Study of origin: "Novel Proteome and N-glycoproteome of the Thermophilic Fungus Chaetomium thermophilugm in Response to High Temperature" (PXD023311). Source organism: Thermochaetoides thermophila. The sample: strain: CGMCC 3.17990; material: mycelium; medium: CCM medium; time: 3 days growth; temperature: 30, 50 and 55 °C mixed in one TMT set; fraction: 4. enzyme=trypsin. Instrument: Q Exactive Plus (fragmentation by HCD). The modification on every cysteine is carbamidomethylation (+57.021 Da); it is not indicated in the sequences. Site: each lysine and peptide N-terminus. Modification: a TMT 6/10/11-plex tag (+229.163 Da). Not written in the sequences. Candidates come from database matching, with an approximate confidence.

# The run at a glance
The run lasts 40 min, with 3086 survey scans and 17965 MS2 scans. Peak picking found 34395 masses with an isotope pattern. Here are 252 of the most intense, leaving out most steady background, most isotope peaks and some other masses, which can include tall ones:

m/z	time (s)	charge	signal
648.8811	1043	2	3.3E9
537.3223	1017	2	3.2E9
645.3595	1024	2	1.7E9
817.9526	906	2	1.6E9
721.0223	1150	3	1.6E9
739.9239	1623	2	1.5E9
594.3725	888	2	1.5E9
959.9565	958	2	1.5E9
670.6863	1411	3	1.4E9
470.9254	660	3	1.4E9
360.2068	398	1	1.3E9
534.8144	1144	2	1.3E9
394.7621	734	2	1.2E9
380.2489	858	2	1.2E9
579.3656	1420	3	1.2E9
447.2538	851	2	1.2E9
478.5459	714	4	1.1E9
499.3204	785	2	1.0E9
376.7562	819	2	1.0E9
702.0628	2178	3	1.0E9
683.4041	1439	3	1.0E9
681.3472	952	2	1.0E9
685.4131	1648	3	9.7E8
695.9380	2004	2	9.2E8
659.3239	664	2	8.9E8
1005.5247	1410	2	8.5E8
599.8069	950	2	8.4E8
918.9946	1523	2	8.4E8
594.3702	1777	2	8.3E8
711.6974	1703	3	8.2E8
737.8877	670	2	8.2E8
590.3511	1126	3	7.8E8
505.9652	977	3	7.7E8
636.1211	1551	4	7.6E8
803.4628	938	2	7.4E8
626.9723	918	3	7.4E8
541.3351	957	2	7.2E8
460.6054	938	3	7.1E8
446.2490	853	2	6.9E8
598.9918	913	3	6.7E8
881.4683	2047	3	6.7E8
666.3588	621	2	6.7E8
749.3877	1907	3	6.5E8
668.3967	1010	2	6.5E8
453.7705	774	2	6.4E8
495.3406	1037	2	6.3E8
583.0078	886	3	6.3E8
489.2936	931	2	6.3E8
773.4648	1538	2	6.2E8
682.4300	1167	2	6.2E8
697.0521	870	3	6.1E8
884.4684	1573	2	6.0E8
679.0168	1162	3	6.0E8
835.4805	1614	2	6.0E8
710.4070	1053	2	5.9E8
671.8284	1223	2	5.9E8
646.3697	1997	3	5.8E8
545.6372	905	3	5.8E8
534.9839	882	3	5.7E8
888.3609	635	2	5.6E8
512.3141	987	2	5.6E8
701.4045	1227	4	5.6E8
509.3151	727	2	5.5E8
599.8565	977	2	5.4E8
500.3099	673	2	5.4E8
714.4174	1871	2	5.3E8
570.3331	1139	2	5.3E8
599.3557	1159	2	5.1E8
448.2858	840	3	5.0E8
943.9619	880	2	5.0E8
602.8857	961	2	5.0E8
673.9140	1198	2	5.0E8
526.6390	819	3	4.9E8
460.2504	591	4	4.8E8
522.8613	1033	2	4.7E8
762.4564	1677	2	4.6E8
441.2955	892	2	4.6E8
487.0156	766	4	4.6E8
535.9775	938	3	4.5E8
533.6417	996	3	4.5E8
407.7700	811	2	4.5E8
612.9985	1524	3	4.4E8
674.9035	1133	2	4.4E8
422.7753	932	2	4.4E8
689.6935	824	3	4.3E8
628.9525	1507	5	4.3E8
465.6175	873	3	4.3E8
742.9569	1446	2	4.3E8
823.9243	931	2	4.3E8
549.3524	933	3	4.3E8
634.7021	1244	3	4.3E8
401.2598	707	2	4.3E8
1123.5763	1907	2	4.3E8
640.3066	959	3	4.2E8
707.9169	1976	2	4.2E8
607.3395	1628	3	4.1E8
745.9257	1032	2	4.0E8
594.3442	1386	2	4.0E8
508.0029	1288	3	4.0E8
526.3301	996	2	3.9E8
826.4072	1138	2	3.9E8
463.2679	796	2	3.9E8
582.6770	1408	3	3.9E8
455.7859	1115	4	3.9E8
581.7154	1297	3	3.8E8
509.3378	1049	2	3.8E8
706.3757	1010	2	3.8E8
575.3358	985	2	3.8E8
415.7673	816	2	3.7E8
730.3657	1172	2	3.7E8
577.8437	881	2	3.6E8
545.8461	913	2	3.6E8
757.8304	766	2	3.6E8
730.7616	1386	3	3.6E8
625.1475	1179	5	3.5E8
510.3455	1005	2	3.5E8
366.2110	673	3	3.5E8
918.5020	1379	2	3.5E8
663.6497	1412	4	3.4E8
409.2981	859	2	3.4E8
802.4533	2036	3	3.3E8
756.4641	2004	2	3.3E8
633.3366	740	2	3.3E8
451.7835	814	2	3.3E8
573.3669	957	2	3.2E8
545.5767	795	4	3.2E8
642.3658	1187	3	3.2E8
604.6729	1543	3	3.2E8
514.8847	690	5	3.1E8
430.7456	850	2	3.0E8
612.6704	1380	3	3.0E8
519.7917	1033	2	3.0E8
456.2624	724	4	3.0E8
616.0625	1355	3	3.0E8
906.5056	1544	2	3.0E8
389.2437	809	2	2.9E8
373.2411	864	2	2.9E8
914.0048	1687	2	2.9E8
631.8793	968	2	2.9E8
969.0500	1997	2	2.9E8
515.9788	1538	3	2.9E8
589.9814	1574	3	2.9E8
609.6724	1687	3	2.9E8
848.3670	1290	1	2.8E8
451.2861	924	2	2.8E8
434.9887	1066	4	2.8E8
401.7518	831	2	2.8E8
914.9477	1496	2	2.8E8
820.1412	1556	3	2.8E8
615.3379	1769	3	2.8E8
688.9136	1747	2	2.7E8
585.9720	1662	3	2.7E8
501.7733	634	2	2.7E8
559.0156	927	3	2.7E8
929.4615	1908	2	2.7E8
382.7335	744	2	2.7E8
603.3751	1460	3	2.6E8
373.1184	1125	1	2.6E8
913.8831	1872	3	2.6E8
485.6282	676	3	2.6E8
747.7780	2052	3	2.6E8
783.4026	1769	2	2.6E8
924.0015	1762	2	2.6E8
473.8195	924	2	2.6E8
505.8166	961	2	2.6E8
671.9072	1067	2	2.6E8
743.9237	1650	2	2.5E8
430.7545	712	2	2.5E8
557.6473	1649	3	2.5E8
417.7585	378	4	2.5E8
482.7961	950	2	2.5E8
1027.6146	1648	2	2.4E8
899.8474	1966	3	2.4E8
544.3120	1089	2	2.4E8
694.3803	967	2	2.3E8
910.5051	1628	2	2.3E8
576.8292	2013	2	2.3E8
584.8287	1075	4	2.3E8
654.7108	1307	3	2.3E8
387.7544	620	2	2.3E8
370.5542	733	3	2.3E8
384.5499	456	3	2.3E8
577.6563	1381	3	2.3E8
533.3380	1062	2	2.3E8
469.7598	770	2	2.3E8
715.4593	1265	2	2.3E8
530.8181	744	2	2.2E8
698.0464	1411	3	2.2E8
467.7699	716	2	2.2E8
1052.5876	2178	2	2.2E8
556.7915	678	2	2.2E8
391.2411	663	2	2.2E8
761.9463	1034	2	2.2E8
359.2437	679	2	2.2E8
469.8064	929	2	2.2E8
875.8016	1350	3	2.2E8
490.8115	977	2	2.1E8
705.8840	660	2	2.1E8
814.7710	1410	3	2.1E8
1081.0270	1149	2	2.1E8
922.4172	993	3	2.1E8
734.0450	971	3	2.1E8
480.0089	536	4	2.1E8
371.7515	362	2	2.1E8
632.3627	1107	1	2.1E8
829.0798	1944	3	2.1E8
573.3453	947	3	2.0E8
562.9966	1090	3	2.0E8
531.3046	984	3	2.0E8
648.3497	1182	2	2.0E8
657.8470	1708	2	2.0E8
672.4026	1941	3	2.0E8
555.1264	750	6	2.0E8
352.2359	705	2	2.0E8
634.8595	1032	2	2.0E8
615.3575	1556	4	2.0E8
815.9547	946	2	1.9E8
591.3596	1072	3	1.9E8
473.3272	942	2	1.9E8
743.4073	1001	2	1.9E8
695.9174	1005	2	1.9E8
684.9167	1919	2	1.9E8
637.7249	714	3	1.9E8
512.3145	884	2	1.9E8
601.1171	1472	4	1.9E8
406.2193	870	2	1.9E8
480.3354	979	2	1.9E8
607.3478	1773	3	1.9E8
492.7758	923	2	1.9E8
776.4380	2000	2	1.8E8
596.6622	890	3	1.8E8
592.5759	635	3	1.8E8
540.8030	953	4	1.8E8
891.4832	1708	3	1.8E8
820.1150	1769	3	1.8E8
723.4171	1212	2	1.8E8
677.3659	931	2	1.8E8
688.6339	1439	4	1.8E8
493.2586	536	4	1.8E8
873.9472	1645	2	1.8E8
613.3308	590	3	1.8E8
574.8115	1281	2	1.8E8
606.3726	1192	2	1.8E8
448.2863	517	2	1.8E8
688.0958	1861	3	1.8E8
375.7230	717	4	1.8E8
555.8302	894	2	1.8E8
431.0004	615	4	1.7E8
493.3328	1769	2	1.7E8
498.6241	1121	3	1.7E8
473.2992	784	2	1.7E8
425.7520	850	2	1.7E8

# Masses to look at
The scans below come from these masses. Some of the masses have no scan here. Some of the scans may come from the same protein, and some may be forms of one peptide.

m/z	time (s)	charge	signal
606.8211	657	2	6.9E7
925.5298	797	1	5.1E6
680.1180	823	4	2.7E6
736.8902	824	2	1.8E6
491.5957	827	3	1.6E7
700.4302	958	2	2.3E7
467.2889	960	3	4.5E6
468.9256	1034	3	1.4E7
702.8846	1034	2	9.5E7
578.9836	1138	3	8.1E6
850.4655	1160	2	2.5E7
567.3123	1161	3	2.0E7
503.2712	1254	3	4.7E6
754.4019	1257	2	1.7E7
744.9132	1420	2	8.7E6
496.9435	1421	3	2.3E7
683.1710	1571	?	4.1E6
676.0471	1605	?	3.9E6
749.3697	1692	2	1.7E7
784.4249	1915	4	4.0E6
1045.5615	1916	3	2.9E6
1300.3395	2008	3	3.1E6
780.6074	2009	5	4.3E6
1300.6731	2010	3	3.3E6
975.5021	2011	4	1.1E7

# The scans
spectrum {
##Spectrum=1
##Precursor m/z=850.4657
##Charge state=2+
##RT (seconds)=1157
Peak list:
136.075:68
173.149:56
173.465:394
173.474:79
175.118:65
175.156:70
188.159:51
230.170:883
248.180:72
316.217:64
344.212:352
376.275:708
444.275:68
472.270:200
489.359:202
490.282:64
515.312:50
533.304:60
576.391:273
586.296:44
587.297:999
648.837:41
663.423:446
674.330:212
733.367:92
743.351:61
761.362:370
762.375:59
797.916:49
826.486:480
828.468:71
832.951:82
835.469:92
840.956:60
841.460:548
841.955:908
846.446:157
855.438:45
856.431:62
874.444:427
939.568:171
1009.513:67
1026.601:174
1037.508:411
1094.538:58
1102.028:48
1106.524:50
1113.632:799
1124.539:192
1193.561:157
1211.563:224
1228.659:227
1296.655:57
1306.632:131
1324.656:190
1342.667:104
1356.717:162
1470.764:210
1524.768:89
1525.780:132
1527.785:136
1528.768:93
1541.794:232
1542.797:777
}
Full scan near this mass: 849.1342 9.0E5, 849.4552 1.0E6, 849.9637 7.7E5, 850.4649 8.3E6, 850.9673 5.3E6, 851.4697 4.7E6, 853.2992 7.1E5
Fragment annotation: 376.275 = y1 +K, 489.359 = y2 +I, 576.391 = y3 +S, 663.423 = y4 +S, 826.486 = y5 +Y, 939.568 = y6 +L, 1026.601 = y7 +S, 1113.632 = y8 +S, 1228.659 = y9 +D, 1356.717 = y10 +Q, 344.212 = b1 +N, 472.270 = b2 +Q, 587.297 = b3 +D, 674.330 = b4 +S, 761.362 = b5 +S, 874.444 = b6 +L, 1037.508 = b7 +Y, 1124.539 = b8 +S, 1211.563 = b9 +S, 1324.656 = b10 +I, 743.351 = b5-18, 856.431 = b6-18, 1106.524 = b8-18, 1193.561 = b9-18, 316.217 = a1, 444.275 = a2, 733.367 = a5, 846.446 = a6, 1009.513 = a7, 1296.655 = a10, 841.460 = parent-18^2, 841.955 = parent-17^2, 136.075 = imm(Y), 230.170 = intact tag
Call: NQDSSLYSSIK
Estimated confidence: 99%

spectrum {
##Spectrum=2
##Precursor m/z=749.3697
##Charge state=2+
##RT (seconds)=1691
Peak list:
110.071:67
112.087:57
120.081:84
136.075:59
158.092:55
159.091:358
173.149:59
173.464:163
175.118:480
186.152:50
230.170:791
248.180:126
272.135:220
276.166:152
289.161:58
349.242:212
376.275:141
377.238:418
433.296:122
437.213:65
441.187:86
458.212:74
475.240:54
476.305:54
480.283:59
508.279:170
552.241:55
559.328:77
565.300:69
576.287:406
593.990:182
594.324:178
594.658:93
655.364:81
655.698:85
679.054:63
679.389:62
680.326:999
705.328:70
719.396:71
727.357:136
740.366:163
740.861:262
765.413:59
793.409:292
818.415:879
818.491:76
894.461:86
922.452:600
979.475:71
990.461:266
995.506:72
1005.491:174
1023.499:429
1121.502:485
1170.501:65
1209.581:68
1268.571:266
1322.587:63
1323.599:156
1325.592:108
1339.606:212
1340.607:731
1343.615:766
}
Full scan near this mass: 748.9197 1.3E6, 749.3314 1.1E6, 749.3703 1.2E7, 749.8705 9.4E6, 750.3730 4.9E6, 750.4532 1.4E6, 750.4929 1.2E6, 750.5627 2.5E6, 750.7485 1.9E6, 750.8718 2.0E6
Fragment annotation: 175.118 = y1 +R, 289.161 = y2 +N, 475.240 = y3 +W, 576.287 = y4 +T, 705.328 = y5 +E, 818.415 = y6 +I, 990.461 = y8 +GD, 1121.502 = y9 +M, 377.238 = b1 +F, 508.279 = b2 +M, 565.300 = b3 +G, 680.326 = b4 +D, 793.409 = b5 +I, 922.452 = b6 +E, 1023.499 = b7 +T, 1209.581 = b8 +W, 158.092 = y1-17, 272.135 = y2-17, 458.212 = y3-17, 1005.491 = b7-18, 349.242 = a1, 480.283 = a2, 765.413 = a5, 894.461 = a6, 995.506 = a7, 740.366 = parent-18^2, 740.861 = parent-17^2, 112.087 = imm(R-17), 120.081 = imm(F), 159.091 = imm(W), 230.170 = intact tag
Call: FMGDIETWNR
Estimated confidence: 99%

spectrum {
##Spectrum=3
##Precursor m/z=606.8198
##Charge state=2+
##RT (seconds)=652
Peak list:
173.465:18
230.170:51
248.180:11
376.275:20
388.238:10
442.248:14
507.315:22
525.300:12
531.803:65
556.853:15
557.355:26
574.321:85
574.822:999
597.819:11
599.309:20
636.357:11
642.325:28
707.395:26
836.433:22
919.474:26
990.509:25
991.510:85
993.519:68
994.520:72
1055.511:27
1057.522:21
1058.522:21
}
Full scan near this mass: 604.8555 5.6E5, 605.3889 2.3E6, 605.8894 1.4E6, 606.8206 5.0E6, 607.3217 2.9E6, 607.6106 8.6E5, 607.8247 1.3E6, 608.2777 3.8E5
Fragment annotation: -
Call: unknown

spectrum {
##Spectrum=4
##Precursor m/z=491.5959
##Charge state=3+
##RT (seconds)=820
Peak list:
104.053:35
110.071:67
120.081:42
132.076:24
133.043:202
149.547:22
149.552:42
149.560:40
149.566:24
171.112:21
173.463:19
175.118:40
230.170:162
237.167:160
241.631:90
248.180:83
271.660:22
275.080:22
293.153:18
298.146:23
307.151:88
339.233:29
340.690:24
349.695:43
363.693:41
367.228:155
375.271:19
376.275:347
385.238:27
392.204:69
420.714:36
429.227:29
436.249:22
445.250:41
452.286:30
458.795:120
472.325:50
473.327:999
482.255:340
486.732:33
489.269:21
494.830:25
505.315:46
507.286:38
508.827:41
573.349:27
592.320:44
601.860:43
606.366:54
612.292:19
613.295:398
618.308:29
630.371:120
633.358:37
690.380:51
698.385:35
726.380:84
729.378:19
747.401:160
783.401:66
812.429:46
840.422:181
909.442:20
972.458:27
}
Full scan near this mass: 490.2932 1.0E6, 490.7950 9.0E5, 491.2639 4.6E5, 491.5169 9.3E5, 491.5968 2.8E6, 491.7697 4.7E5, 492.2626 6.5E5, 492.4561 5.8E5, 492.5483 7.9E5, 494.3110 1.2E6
Fragment annotation: 376.275 = y1 +K, 473.327 = y2 +P, 237.167 = y2^2, 633.358 = y3 +C, 690.380 = y4 +G, 747.401 = y5 +G, 367.228 = b1 +H, 482.255 = b2 +N[Deamidated], 241.631 = b2^2, 613.295 = b3 +M, 307.151 = b3^2, 726.380 = b4 +L, 363.693 = b4^2, 783.401 = b5 +G, 392.204 = b5^2, 840.422 = b6 +G, 420.714 = b6^2, 298.146 = b3-18^2, 339.233 = a1, 698.385 = a4, 812.429 = a6, 171.112 = internal LG, 275.080 = internal GGC, 104.053 = imm(M), 110.071 = imm(H), 133.043 = imm(C(cam)), 230.170 = intact tag
Call: HN[Deamidated]MLGGCPK
Estimated confidence: 99%

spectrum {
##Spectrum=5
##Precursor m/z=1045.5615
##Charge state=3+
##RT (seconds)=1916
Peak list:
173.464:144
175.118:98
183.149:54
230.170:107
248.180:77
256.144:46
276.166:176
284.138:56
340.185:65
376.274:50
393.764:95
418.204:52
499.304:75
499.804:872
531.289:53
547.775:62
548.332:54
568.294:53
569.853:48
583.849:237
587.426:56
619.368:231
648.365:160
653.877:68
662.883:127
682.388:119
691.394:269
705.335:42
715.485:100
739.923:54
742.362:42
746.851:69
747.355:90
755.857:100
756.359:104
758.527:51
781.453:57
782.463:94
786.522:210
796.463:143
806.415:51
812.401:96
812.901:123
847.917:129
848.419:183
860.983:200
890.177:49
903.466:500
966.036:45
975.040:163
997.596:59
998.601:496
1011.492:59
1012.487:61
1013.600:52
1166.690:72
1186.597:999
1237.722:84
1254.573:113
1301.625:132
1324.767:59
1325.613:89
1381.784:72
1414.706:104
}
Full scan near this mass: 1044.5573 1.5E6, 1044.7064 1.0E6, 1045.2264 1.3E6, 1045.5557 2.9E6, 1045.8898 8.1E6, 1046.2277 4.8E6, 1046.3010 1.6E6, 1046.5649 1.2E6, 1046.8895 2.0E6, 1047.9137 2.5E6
Fragment annotation: 175.118 = y1 +R, 418.204 = y3 +QD, 531.289 = y4 +I, 806.415 = y6 +QF, 903.466 = y7 +P, 1186.597 = y9 +PW, 1301.625 = y10 +D, 1414.706 = y11 +L, 587.426 = b1 +K, 715.485 = b3 +GA, 786.522 = b4 +A, 393.764 = b4^2, 998.601 = b6 +PD, 499.804 = b6^2, 548.332 = b7^2 +P, 1166.690 = b8 +A, 583.849 = b8^2, 1237.722 = b9 +A, 619.368 = b9^2, 1324.767 = b10 +S, 662.883 = b10^2, 1381.784 = b11 +G, 691.394 = b11^2, 739.923 = b12^2 +P, 796.463 = b13^2 +L, 860.983 = b14^2 +E, 975.040 = b16^2 +LD, 653.877 = b10-18^2, 682.388 = b11-18^2, 966.036 = b16-18^2, 758.527 = a4, 256.144 = internal PW-28, 284.138 = internal PW, 340.185 = internal PLE, 568.294 = internal PLELD, 230.170 = intact tag
Call: KGAAPDPAASGPLELDPWPQFIQDR
Estimated confidence: 99%

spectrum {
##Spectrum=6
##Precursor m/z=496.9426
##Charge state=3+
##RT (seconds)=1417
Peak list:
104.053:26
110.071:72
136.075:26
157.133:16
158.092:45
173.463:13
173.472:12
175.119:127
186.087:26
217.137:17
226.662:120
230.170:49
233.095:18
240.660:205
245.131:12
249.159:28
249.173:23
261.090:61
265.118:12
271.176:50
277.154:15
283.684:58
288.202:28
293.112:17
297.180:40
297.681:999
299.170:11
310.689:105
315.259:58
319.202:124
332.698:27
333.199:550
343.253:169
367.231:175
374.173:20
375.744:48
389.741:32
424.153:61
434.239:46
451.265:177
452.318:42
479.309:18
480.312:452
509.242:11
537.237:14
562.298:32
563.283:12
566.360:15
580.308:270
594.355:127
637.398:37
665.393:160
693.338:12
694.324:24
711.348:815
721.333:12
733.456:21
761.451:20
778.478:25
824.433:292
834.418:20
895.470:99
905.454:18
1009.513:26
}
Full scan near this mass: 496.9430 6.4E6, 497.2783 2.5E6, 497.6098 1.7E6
Fragment annotation: 175.119 = y1 +R, 288.202 = y2 +I, 451.265 = y3 +Y, 580.308 = y4 +E, 711.348 = y5 +M, 824.433 = y6 +I, 895.470 = y7 +A, 1009.513 = y8 +N, 343.253 = b1 +I, 480.312 = b2 +H, 240.660 = b2^2, 594.355 = b3 +N, 297.681 = b3^2, 665.393 = b4 +A, 333.199 = b4^2, 778.478 = b5 +I, 389.741 = b5^2, 158.092 = y1-17, 271.176 = y2-17, 434.239 = y3-17, 562.298 = y4-18, 563.283 = y4-17, 693.338 = y5-18, 694.324 = y5-17, 761.451 = b5-17, 315.259 = a1, 452.318 = a2, 566.360 = a3, 637.398 = a4, 186.087 = internal NA, 217.137 = internal IM-28, 233.095 = internal ME-28, 245.131 = internal IM, 249.159 = internal YI-28, 261.090 = internal ME, 265.118 = internal EY-28, 277.154 = internal YI, 293.112 = internal EY, 299.170 = internal NAI, 374.173 = internal IME, 424.153 = internal MEY, 537.237 = internal IMEY, 104.053 = imm(M), 110.071 = imm(H), 136.075 = imm(Y), 230.170 = intact tag
Call: IHNAIMEYIR
Estimated confidence: 99%

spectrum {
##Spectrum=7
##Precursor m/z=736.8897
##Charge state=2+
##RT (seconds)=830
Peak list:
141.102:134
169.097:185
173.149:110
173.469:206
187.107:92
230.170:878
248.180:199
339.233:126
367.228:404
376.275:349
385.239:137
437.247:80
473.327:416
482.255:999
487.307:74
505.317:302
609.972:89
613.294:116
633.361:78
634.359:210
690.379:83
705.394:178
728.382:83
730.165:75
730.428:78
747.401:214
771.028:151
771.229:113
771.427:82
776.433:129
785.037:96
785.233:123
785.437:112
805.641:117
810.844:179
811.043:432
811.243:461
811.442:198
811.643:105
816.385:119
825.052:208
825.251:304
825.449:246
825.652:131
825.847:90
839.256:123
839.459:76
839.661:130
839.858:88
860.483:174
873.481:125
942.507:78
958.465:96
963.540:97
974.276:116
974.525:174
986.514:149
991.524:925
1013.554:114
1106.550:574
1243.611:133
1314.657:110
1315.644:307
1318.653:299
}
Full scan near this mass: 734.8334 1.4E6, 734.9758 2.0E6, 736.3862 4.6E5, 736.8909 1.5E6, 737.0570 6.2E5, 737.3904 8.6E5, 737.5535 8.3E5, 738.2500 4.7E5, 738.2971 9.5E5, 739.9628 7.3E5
Same neutral mass as scan 4, in a different charge state and at about the same time. Recurring here: scan 4's b1, b2, b3, y1, y2, y3, y4 and y5.
Fragment annotation: 376.275 = y1 +K, 473.327 = y2 +P, 633.361 = y3 +C, 690.379 = y4 +G, 747.401 = y5 +G, 860.483 = y6 +L, 991.524 = y7 +M, 1106.550 = y8 +N[Deamidated], 367.228 = b1 +H, 482.255 = b2 +N[Deamidated], 613.294 = b3 +M, 339.233 = a1, 728.382 = parent-17^2, 230.170 = intact tag
Call: HN[Deamidated]MLGGCPK
Estimated confidence: 99%

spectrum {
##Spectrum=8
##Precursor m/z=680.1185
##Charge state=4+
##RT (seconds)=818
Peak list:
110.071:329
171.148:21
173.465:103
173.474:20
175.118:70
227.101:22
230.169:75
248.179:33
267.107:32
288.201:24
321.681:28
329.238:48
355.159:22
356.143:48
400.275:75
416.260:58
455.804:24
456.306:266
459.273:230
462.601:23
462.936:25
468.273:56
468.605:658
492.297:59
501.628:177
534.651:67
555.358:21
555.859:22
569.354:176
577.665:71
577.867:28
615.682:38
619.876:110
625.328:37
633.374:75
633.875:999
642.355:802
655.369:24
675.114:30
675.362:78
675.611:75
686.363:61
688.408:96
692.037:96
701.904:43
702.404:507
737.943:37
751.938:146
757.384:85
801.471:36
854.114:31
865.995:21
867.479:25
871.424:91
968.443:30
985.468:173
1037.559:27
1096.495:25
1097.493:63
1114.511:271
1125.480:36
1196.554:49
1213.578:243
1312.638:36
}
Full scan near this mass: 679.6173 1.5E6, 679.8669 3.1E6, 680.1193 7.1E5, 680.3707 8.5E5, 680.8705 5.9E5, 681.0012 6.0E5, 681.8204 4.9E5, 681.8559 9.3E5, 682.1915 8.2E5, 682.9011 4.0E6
Fragment annotation: 175.118 = y1 +R, 288.201 = y2 +L, 416.260 = y3 +Q, 642.355 = y5 +PE, 321.681 = y5^2, 757.384 = y6 +D, 871.424 = y7 +N, 985.468 = y8 +N, 1114.511 = y9 +E, 1213.578 = y10 +V, 1312.638 = y11 +V, 329.238 = b1 +V, 400.275 = b2 +A, 456.306 = b5^2 +PGK, 569.354 = b7^2 +PE, 633.875 = b8^2 +E, 702.404 = b9^2 +H, 468.605 = b9^3, 751.938 = b10^2 +V, 501.628 = b10^3, 801.471 = b11^2 +V, 534.651 = b11^3, 865.995 = b12^2 +E, 577.665 = b12^3, 615.682 = b13^3 +N, 1037.559 = b15^2 +ND, 692.037 = b15^3, 625.328 = y5-17, 968.443 = y8-17, 1096.495 = y9-18, 1097.493 = y9-17, 1196.554 = y10-17, 675.114 = parent-18^4, 675.362 = parent-17^4, 227.101 = internal PE, 267.107 = internal EH, 355.159 = internal PEQ, 356.143 = internal PEE, 867.479 = internal PGKPEE, 110.071 = imm(H), 230.169 = intact tag, 675.611 = parent-17^4 iso1
Call: VAPGKPEEHVVENNDPEQLR with an M+2 precursor
Estimated confidence: 99%

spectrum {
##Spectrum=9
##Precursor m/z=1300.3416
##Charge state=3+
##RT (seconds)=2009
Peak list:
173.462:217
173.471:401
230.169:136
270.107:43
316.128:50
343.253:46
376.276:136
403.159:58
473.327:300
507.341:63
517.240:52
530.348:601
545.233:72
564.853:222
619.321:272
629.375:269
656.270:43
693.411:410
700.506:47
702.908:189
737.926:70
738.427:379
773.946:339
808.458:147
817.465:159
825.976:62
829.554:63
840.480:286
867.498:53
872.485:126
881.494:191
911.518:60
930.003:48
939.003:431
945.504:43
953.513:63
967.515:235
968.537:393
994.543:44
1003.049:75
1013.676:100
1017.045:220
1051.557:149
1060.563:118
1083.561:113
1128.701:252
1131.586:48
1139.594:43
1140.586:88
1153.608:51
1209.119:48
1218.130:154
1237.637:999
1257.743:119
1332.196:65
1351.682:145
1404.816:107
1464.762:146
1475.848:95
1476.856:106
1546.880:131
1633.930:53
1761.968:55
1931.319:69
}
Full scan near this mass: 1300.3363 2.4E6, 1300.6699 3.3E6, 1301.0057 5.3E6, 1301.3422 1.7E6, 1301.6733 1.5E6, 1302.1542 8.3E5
Fragment annotation: 376.276 = y1 +K, 473.327 = y2 +P, 530.348 = y3 +G, 693.411 = y4 +Y, 840.480 = y5 +F, 911.518 = y6 +A, 968.537 = y7 +G, 1083.561 = y8 +D, 1140.586 = y9 +G, 1237.637 = y10 +P, 619.321 = y10^2, 1351.682 = y11 +N, 1464.762 = y12 +L, 343.253 = b1 +L, 700.506 = b2 +K, 829.554 = b3 +E, 1013.676 = b5 +AL, 507.341 = b5^2, 1128.701 = b6 +D, 564.853 = b6^2, 1257.743 = b7 +E, 629.375 = b7^2, 1404.816 = b8 +F, 702.908 = b8^2, 1475.848 = b9 +A, 738.427 = b9^2, 1546.880 = b10 +A, 773.946 = b10^2, 1633.930 = b11 +S, 817.465 = b11^2, 1761.968 = b12 +Q, 881.494 = b12^2, 939.003 = b13^2 +N[Deamidated], 967.515 = b14^2 +G, 1017.045 = b15^2 +V, 1060.563 = b16^2 +S, 1153.608 = b17^2 +W, 1218.130 = b18^2 +E, 808.458 = b11-18^2, 872.485 = b12-18^2, 930.003 = b13-18^2, 1051.557 = b16-18^2, 1209.119 = b18-18^2, 270.107 = internal PGD, 316.128 = internal WE, 403.159 = internal SWE, 545.233 = internal PGDGAF, 230.169 = intact tag, 1476.856 = b9 iso1
Call: LKEALDEFAASQN[Deamidated]GVSWELNPGDGAFYGPK
Estimated confidence: 99%

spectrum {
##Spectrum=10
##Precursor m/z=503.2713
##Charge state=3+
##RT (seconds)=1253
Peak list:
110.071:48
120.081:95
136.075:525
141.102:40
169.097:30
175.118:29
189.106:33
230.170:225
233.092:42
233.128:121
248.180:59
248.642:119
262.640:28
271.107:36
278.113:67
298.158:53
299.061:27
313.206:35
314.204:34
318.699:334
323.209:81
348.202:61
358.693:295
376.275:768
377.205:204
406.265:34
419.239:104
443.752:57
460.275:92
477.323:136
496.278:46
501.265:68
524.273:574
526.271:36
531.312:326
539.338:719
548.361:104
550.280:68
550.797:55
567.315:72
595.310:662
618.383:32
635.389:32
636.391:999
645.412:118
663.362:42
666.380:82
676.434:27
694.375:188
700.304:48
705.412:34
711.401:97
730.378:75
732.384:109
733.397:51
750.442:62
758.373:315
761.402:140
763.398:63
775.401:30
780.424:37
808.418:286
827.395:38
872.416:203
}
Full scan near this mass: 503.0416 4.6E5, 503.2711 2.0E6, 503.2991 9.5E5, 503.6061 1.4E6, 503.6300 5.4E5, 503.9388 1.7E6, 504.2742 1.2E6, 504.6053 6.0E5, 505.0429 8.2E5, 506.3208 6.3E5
Fragment annotation: 376.275 = y1 +K, 539.338 = y2 +Y, 636.391 = y3 +P, 318.699 = y3^2, 377.205 = b1 +M[Oxidation], 524.273 = b2 +F, 595.310 = b3 +A, 758.373 = b4 +Y, 872.416 = b5 +N, 618.383 = y3-18, 460.275 = b2-64, 531.312 = b3-64, 694.375 = b4-64, 808.418 = b5-64, 496.278 = a2, 567.315 = a3, 730.378 = a4, 278.113 = internal YN, 120.081 = imm(F), 136.075 = imm(Y), 230.170 = intact tag
Call: M[Oxidation]FAYNPYK
Estimated confidence: 99%

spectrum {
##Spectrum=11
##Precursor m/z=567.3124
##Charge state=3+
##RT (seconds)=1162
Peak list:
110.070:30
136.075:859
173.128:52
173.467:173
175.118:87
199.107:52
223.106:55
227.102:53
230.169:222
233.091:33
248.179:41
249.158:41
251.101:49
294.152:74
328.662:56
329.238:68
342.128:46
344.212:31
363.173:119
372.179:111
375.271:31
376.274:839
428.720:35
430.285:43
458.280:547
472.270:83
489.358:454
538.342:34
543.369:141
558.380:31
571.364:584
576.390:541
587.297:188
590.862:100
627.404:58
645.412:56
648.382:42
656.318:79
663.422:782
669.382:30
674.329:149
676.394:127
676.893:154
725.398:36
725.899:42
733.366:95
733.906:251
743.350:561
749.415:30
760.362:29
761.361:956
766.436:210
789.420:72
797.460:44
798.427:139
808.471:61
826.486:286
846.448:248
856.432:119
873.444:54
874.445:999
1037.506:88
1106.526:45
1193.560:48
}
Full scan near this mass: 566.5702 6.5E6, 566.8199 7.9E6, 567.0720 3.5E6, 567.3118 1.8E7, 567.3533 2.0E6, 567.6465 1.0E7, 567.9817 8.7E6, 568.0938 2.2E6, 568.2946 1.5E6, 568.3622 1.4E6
The same neutral mass as scan 1, in a different charge state and at about the same time. The peaks in common include that scan's b5, b6, b7, y1, y2, y3, y4 and y5.
Fragment annotation: 376.274 = y1 +K, 489.358 = y2 +I, 576.390 = y3 +S, 663.422 = y4 +S, 826.486 = y5 +Y, 344.212 = b1 +N, 472.270 = b2 +Q, 587.297 = b3 +D, 674.329 = b4 +S, 761.361 = b5 +S, 874.445 = b6 +L, 1037.506 = b7 +Y, 558.380 = y3-18, 645.412 = y4-18, 808.471 = y5-18, 656.318 = b4-18, 743.350 = b5-18, 856.432 = b6-18, 1106.526 = b8-18, 1193.560 = b9-18, 733.366 = a5, 846.448 = a6, 223.106 = internal YS-28, 233.091 = internal YS-18, 251.101 = internal YS, 136.075 = imm(Y), 230.169 = intact tag
Call: NQDSSLYSSIK
Estimated confidence: 99%

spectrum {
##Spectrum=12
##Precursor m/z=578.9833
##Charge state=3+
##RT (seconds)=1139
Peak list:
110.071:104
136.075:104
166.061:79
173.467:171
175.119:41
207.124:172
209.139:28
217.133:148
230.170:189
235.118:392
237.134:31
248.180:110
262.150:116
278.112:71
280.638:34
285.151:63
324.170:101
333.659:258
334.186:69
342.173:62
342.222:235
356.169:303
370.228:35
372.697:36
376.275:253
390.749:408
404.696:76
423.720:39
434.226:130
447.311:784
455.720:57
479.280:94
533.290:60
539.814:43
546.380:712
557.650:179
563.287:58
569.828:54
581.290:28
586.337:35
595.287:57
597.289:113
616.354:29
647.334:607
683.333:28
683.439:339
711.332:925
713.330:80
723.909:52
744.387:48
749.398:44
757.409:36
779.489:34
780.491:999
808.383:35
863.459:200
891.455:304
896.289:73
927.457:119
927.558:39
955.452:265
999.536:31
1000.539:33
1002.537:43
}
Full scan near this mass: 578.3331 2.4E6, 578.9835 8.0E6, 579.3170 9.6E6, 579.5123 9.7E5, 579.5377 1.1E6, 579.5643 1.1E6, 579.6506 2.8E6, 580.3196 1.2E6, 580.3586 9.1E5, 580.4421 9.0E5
Fragment annotation: 376.275 = y1 +K, 447.311 = y2 +A, 546.380 = y3 +V, 683.439 = y4 +H, 342.222 = y4^2, 780.491 = y5 +P, 390.749 = y5^2, 927.558 = y6 +F, 569.828 = y8^2 +NP, 434.226 = b2 +GM[Oxidation], 597.289 = b3 +Y, 711.332 = b4 +N, 808.383 = b5 +P, 955.452 = b6 +F, 595.287 = b8^2 +PH, 370.228 = b2-64, 533.290 = b3-64, 647.334 = b4-64, 744.387 = b5-64, 891.455 = b6-64, 683.333 = a4, 927.457 = a6, 557.650 = parent-64^3, 207.124 = internal PH-28, 209.139 = internal HV-28, 235.118 = internal PH, 237.134 = internal HV, 278.112 = internal YN, 334.186 = internal PHV, 110.071 = imm(H), 136.075 = imm(Y), 230.170 = intact tag
Call: GM[Oxidation]YNPFPHVAK
Estimated confidence: 99%

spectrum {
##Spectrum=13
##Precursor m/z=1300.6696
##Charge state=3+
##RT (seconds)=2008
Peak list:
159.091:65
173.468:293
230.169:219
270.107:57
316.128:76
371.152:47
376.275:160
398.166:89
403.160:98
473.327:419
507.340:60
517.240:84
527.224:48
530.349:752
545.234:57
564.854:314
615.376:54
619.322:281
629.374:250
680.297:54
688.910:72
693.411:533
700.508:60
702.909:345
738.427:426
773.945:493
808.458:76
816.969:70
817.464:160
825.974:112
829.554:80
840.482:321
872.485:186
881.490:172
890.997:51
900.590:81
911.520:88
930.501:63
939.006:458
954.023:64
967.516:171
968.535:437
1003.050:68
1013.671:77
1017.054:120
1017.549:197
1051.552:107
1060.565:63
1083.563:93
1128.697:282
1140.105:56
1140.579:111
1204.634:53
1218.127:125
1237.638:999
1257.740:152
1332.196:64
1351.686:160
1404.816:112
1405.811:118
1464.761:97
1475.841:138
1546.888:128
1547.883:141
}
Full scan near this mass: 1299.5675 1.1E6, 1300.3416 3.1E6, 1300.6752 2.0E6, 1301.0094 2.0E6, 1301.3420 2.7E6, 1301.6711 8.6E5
Fragment annotation: 376.275 = y1 +K, 473.327 = y2 +P, 530.349 = y3 +G, 693.411 = y4 +Y, 840.482 = y5 +F, 911.520 = y6 +A, 968.535 = y7 +G, 1083.563 = y8 +D, 1140.579 = y9 +G, 1237.638 = y10 +P, 619.322 = y10^2, 1351.686 = y11 +N, 1464.761 = y12 +L, 700.508 = b2 +LK, 829.554 = b3 +E, 900.590 = b4 +A, 1013.671 = b5 +L, 507.340 = b5^2, 1128.697 = b6 +D, 564.854 = b6^2, 1257.740 = b7 +E, 629.374 = b7^2, 1404.816 = b8 +F, 702.909 = b8^2, 1475.841 = b9 +A, 738.427 = b9^2, 1546.888 = b10 +A, 773.945 = b10^2, 817.464 = b11^2 +S, 881.490 = b12^2 +Q, 939.006 = b13^2 +N[Deamidated], 967.516 = b14^2 +G, 1017.054 = b15^2 +V, 1060.565 = b16^2 +S, 1218.127 = b18^2 +WE, 808.458 = b11-18^2, 872.485 = b12-18^2, 1051.552 = b16-18^2, 270.107 = internal PGD, 316.128 = internal WE, 398.166 = internal PGDGA, 403.160 = internal SWE, 545.234 = internal PGDGAF, 159.091 = imm(W), 230.169 = intact tag, 1017.549 = b15^2 iso1, 1405.811 = b8 iso1, 1547.883 = b10 iso1
Call: LKEALDEFAASQN[Deamidated]GVSWELNPGDGAFYGPK with an M+1 precursor
Estimated confidence: 90%

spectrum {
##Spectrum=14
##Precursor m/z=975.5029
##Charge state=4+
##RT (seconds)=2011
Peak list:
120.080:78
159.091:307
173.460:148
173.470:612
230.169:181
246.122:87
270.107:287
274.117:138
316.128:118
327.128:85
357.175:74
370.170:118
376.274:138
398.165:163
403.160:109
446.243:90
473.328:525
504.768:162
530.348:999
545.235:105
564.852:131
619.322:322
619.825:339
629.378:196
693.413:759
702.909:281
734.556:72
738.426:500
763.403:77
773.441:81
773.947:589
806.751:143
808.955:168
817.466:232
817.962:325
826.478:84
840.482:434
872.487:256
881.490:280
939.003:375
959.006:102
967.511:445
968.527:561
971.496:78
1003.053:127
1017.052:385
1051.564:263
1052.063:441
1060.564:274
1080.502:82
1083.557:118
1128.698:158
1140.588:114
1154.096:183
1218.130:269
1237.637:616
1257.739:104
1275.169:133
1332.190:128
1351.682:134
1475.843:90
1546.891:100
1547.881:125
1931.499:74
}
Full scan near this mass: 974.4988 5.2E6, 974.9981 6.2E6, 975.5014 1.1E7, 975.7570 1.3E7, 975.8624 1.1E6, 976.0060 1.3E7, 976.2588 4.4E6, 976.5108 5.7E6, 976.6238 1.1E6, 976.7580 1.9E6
Same neutral mass as scan 9, in a different charge state and at about the same time. Recurring here: that scan's y4, y5, y7, y8, y9, y10, y10^2 and y11.
Fragment annotation: 376.274 = y1 +K, 473.328 = y2 +P, 530.348 = y3 +G, 693.413 = y4 +Y, 840.482 = y5 +F, 968.527 = y7 +GA, 1083.557 = y8 +D, 1140.588 = y9 +G, 1237.637 = y10 +P, 619.322 = y10^2, 1351.682 = y11 +N, 1128.698 = b6, 564.852 = b6^2, 1257.739 = b7 +E, 629.378 = b7^2, 702.909 = b8^2 +F, 1475.843 = b9 +A, 738.426 = b9^2, 1546.891 = b10 +A, 773.947 = b10^2, 817.466 = b11^2 +S, 881.490 = b12^2 +Q, 939.003 = b13^2 +N[Deamidated], 967.511 = b14^2 +G, 1017.052 = b15^2 +V, 1060.564 = b16^2 +S, 1218.130 = b18^2 +WE, 808.955 = b11-17^2, 872.487 = b12-18^2, 959.006 = b14-17^2, 1051.564 = b16-18^2, 1052.063 = b16-17^2, 246.122 = internal SW-28, 270.107 = internal PGD, 274.117 = internal SW, 316.128 = internal WE, 327.128 = internal PGDG, 357.175 = internal ELN, 398.165 = internal PGDGA, 403.160 = internal SWE, 545.235 = internal PGDGAF, 120.080 = imm(F), 159.091 = imm(W), 230.169 = intact tag, 619.825 = y10^2 iso1, 817.962 = b11^2 iso1, 1547.881 = b10 iso1
Call: LKEALDEFAASQN[Deamidated]GVSWELNPGDGAFYGPK
Estimated confidence: 98%

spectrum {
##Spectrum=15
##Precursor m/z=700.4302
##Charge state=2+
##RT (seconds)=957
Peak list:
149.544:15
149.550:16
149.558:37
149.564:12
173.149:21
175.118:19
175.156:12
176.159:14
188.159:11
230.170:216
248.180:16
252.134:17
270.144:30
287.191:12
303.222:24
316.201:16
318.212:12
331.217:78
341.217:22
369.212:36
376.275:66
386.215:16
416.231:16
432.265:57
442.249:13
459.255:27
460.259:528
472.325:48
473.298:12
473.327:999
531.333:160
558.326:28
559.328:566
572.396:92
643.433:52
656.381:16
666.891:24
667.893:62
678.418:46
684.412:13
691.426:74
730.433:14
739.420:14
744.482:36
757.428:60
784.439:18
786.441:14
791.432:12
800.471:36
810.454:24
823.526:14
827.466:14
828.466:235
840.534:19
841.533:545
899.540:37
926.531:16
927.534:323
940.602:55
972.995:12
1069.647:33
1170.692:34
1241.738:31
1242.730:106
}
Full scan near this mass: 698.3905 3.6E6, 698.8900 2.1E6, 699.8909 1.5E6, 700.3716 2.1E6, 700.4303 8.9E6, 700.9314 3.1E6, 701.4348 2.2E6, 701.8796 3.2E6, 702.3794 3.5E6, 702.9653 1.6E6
Fragment annotation: 376.275 = y1 +K, 473.327 = y2 +P, 572.396 = y3 +V, 643.433 = y4 +A, 744.482 = y5 +T, 841.533 = y6 +P, 940.602 = y7 +V, 1069.647 = y8 +E, 331.217 = b1 +T, 460.259 = b2 +E, 559.328 = b3 +V, 656.381 = b4 +P, 757.428 = b5 +T, 828.466 = b6 +A, 927.534 = b7 +V, 823.526 = y6-18, 442.249 = b2-18, 739.420 = b5-18, 810.454 = b6-18, 303.222 = a1, 432.265 = a2, 531.333 = a3, 800.471 = a6, 899.540 = a7, 691.426 = parent-18^2, 252.134 = internal PTA-18, 270.144 = internal PTA, 369.212 = internal VPTA, 230.170 = intact tag
Call: TEVPTAVPK
Estimated confidence: 99%

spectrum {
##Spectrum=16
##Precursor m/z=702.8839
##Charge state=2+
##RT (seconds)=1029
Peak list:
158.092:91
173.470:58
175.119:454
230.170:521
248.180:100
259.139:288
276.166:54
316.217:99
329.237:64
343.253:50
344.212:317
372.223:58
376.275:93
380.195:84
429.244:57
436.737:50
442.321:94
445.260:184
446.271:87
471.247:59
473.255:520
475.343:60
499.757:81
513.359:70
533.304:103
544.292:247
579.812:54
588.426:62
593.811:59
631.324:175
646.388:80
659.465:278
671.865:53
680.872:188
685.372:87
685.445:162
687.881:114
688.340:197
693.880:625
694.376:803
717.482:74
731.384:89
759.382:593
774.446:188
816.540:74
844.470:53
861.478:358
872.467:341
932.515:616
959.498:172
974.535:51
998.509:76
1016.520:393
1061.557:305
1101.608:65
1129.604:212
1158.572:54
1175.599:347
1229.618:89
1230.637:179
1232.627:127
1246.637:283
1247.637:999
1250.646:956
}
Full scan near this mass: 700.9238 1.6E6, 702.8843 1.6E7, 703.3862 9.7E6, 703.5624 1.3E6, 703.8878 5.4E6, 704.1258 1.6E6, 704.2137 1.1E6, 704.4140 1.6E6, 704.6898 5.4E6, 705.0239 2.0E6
Fragment annotation: 175.119 = y1 +R, 276.166 = y2 +T, 446.271 = y4 +GL, 533.304 = y5 +S, 646.388 = y6 +L, 774.446 = y8 +GA, 861.478 = y9 +S, 932.515 = y10 +A, 1061.557 = y11 +E, 344.212 = b1 +N, 473.255 = b2 +E, 544.292 = b3 +A, 631.324 = b4 +S, 688.340 = b5 +G, 759.382 = b6 +A, 872.467 = b7 +L, 959.498 = b8 +S, 1016.520 = b9 +G, 1129.604 = b10 +L, 158.092 = y1-17, 259.139 = y2-17, 372.223 = y3-17, 429.244 = y4-17, 998.509 = b9-18, 316.217 = a1, 445.260 = a2, 731.384 = a6, 844.470 = a7, 1101.608 = a10, 693.880 = parent-18^2, 694.376 = parent-17^2, 230.170 = intact tag
Call: NEASGALSGLTR
Estimated confidence: 99%

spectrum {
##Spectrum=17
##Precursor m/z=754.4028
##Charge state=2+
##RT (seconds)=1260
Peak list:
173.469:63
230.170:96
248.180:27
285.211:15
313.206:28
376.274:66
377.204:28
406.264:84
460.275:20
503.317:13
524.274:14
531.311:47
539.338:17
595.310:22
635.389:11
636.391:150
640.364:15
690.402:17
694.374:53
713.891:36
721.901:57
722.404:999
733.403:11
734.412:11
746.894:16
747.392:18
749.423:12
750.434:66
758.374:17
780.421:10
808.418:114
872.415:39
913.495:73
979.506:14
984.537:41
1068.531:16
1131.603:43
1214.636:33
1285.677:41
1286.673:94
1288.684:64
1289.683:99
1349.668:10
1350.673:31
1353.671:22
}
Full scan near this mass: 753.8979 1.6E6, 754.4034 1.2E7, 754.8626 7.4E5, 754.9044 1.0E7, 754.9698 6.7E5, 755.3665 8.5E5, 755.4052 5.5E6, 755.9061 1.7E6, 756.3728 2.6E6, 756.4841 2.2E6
Same neutral mass as scan 10, in a different charge state and at about the same time. Shared peaks include that scan's b1, b2, b3, b4, b5, y1, y2 and y3.
Fragment annotation: 376.274 = y1 +K, 539.338 = y2 +Y, 636.391 = y3 +P, 750.434 = y4 +N, 913.495 = y5 +Y, 984.537 = y6 +A, 1131.603 = y7 +F, 377.204 = b1 +M[Oxidation], 524.274 = b2 +F, 595.310 = b3 +A, 758.374 = b4 +Y, 872.415 = b5 +N, 733.403 = y4-17, 460.275 = b2-64, 531.311 = b3-64, 694.374 = b4-64, 808.418 = b5-64, 1068.531 = b7-64, 722.404 = parent-64^2, 230.170 = intact tag
Call: M[Oxidation]FAYNPYK
Estimated confidence: 99%

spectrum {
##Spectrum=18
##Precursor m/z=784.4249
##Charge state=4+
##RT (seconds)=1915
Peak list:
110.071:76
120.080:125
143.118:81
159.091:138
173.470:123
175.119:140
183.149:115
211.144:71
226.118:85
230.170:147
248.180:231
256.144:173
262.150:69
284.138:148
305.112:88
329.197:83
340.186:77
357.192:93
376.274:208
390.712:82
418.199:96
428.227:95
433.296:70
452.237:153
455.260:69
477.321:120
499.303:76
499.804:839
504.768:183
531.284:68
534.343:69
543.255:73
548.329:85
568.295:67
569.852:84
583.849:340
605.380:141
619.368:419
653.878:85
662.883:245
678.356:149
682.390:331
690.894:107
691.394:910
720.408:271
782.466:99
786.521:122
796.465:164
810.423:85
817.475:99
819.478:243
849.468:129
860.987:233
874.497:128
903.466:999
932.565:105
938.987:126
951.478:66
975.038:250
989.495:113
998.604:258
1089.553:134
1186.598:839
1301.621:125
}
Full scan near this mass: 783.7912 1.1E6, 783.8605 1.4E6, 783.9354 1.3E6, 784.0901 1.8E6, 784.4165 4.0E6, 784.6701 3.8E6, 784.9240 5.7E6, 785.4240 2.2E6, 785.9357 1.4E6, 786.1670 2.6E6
The same neutral mass as scan 5, in a different charge state and at about the same time. Shared peaks include that scan's b13^2, b14^2, b16^2, y1, y4, y7, y9 and y10.
Fragment annotation: 175.119 = y1 +R, 531.284 = y4 +IQD, 678.356 = y5 +F, 903.466 = y7 +PQ, 452.237 = y7^2, 1089.553 = y8 +W, 1186.598 = y9 +P, 1301.621 = y10 +D, 786.521 = b4, 998.604 = b6 +PD, 499.804 = b6^2, 548.329 = b7^2 +P, 583.849 = b8^2 +A, 619.368 = b9^2 +A, 662.883 = b10^2 +S, 691.394 = b11^2 +G, 796.465 = b13^2 +PL, 860.987 = b14^2 +E, 975.038 = b16^2 +LD, 653.878 = b10-18^2, 682.390 = b11-18^2, 183.149 = internal PL-28, 211.144 = internal PL, 226.118 = internal PQ, 256.144 = internal PW-28, 284.138 = internal PW, 340.186 = internal PLE, 568.295 = internal PLELD, 120.080 = imm(F), 159.091 = imm(W), 230.170 = intact tag
Call: KGAAPDPAASGPLELDPWPQFIQDR
Estimated confidence: 90%

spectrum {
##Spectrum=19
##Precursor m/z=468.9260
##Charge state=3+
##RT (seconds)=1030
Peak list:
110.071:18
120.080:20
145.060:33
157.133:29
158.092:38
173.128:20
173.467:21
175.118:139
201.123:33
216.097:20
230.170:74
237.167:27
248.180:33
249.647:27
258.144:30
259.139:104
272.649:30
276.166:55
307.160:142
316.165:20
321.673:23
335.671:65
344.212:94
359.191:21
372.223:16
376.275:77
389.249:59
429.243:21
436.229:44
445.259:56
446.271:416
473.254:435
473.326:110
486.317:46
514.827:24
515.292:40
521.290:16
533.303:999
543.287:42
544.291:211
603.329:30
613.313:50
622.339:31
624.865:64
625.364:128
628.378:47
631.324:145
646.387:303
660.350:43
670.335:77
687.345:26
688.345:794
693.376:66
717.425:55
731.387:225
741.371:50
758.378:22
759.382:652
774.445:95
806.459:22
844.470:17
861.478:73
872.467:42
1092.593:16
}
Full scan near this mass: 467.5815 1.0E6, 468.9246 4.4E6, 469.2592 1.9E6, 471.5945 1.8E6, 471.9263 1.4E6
Same neutral mass as scan 16, in a different charge state and at about the same time. Shared peaks include that scan's b7, y1, y2, y4, y5, y6, y8 and y9.
Fragment annotation: 175.118 = y1 +R, 276.166 = y2 +T, 389.249 = y3 +L, 446.271 = y4 +G, 533.303 = y5 +S, 646.387 = y6 +L, 717.425 = y7 +A, 774.445 = y8 +G, 861.478 = y9 +S, 344.212 = b1 +N, 473.254 = b2 +E, 544.291 = b3 +A, 631.324 = b4 +S, 688.345 = b5 +G, 759.382 = b6 +A, 872.467 = b7 +L, 158.092 = y1-17, 259.139 = y2-17, 372.223 = y3-17, 429.243 = y4-17, 515.292 = y5-18, 628.378 = y6-18, 613.313 = b4-18, 670.335 = b5-18, 741.371 = b6-18, 445.259 = a2, 603.329 = a4, 660.350 = a5, 731.387 = a6, 844.470 = a7, 145.060 = internal SG, 173.128 = internal LS-28, 201.123 = internal LS, 216.097 = internal ASG, 258.144 = internal LSG, 359.191 = internal SGLT, 230.170 = intact tag
Call: NEASGALSGLTR
Estimated confidence: 99%

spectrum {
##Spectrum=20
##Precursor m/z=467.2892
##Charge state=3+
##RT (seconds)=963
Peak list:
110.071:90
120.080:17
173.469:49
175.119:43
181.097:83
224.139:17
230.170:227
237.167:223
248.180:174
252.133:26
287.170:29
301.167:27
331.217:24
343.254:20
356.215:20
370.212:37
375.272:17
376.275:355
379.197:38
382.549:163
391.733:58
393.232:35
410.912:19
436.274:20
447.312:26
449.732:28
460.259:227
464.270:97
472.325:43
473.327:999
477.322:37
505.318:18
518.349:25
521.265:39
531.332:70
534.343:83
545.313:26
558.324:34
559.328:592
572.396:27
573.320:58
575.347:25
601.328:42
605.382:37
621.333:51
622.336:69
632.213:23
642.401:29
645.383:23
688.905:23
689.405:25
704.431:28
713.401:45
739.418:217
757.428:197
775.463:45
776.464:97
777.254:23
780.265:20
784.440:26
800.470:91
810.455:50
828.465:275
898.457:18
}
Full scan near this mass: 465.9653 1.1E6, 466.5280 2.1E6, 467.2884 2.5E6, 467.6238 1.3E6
The same neutral mass as scan 15, in a different charge state and at about the same time. Recurring here: scan 15's b1, b2, b3, b5, b6, y1, y2 and y3.
Fragment annotation: 376.275 = y1 +K, 473.327 = y2 +P, 237.167 = y2^2, 572.396 = y3 +V, 331.217 = b1 +T, 460.259 = b2 +E, 559.328 = b3 +V, 757.428 = b5 +PT, 828.465 = b6 +A, 739.418 = b5-18, 810.455 = b6-18, 531.332 = a3, 800.470 = a6, 230.170 = intact tag
Call: TEVPTAVPK
Estimated confidence: 99%

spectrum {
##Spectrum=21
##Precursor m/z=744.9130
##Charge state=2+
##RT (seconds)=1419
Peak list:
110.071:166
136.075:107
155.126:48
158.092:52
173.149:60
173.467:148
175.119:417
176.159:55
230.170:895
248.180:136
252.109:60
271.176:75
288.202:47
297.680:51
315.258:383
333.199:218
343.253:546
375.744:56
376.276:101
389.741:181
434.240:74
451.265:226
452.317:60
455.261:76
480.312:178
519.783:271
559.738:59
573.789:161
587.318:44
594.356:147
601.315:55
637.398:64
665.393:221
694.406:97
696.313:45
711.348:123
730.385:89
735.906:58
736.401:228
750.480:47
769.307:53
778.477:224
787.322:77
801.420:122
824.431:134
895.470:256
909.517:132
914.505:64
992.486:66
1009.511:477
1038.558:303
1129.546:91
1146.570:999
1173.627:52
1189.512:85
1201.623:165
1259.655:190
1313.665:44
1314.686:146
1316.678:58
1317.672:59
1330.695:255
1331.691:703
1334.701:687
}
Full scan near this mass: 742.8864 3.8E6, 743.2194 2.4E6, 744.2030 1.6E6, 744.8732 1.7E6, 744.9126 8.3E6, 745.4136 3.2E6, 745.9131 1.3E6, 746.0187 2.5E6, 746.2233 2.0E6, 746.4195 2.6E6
Same neutral mass as scan 6, at another charge and at about the same time. Shared peaks include that scan's b5^2, y1, y2, y3, y5, y6, y7 and y8.
Fragment annotation: 175.119 = y1 +R, 288.202 = y2 +I, 451.265 = y3 +Y, 711.348 = y5 +ME, 824.431 = y6 +I, 895.470 = y7 +A, 1009.511 = y8 +N, 1146.570 = y9 +H, 573.789 = y9^2, 343.253 = b1 +I, 480.312 = b2 +H, 594.356 = b3 +N, 665.393 = b4 +A, 778.477 = b5 +I, 389.741 = b5^2, 909.517 = b6 +M, 455.261 = b6^2, 1038.558 = b7 +E, 519.783 = b7^2, 1201.623 = b8 +Y, 601.315 = b8^2, 158.092 = y1-17, 271.176 = y2-17, 434.240 = y3-17, 992.486 = y8-17, 1129.546 = y9-17, 315.258 = a1, 452.317 = a2, 637.398 = a4, 750.480 = a5, 1173.627 = a8, 735.906 = parent-18^2, 736.401 = parent-17^2, 252.109 = internal HN, 110.071 = imm(H), 136.075 = imm(Y), 230.170 = intact tag
Call: IHNAIMEYIR
Estimated confidence: 99%

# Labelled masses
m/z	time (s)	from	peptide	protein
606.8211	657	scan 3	unlabelled	-
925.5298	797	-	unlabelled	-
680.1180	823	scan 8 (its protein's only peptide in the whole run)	VAPGKPEEHVVENNDPEQLR with an M+2 precursor	Nudix hydrolase domain-containing protein (G0S8S3) (rests on one peptide)
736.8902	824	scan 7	HN[Deamidated]MLGGCPK	Glutathione S-transferase class-mu 26 kDa isozyme (P08515)
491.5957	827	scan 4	HN[Deamidated]MLGGCPK	Glutathione S-transferase class-mu 26 kDa isozyme (P08515)
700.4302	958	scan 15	TEVPTAVPK	Mitochondrial inner membrane protein oxa1-like protein (G0SH89)
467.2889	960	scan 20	TEVPTAVPK	Mitochondrial inner membrane protein oxa1-like protein (G0SH89)
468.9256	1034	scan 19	NEASGALSGLTR	threonine--tRNA ligase (G0SB41)
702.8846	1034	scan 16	NEASGALSGLTR	threonine--tRNA ligase (G0SB41)
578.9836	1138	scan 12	GM[Oxidation]YNPFPHVAK	threonine--tRNA ligase (G0SB41)
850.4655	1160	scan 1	NQDSSLYSSIK	Mitochondrial inner membrane protein oxa1-like protein (G0SH89)
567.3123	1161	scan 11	NQDSSLYSSIK	Mitochondrial inner membrane protein oxa1-like protein (G0SH89)
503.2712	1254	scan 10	M[Oxidation]FAYNPYK	threonine--tRNA ligase (G0SB41)
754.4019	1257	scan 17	M[Oxidation]FAYNPYK	threonine--tRNA ligase (G0SB41)
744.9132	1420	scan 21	IHNAIMEYIR	threonine--tRNA ligase (G0SB41)
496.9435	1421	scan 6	IHNAIMEYIR	threonine--tRNA ligase (G0SB41)
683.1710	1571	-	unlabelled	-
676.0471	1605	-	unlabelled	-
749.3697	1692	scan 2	FMGDIETWNR	threonine--tRNA ligase (G0SB41)
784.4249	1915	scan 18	KGAAPDPAASGPLELDPWPQFIQDR	threonine--tRNA ligase (G0SB41)
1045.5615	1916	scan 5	KGAAPDPAASGPLELDPWPQFIQDR	threonine--tRNA ligase (G0SB41)
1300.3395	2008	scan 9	LKEALDEFAASQN[Deamidated]GVSWELNPGDGAFYGPK	threonine--tRNA ligase (G0SB41)
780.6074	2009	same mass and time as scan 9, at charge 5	LKEALDEFAASQN[Deamidated]GVSWELNPGDGAFYGPK	threonine--tRNA ligase (G0SB41)
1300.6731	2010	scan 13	LKEALDEFAASQN[Deamidated]GVSWELNPGDGAFYGPK with an M+1 precursor	threonine--tRNA ligase (G0SB41)
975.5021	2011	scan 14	LKEALDEFAASQN[Deamidated]GVSWELNPGDGAFYGPK	threonine--tRNA ligase (G0SB41)

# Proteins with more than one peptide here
- Scans 1, 11, 15 and 20: 2 peptides of Mitochondrial inner membrane protein oxa1-like protein (CTHT_0069130, G0SH89, Chaetomium thermophilum). These scans cover residues 465-484 of its 537 residues.
- Scans 2, 5, 6, 9, 10, 12, 13, 14, 16, 17, 18, 19 and 21: 7 peptides of threonine--tRNA ligase (CTHT_0048800, G0SB41, Chaetomium thermophilum). These scans cover residues 25-49, 220-227, 344-353, 435-446, 497-506, 511-540 and 767-777 of its 788 residues.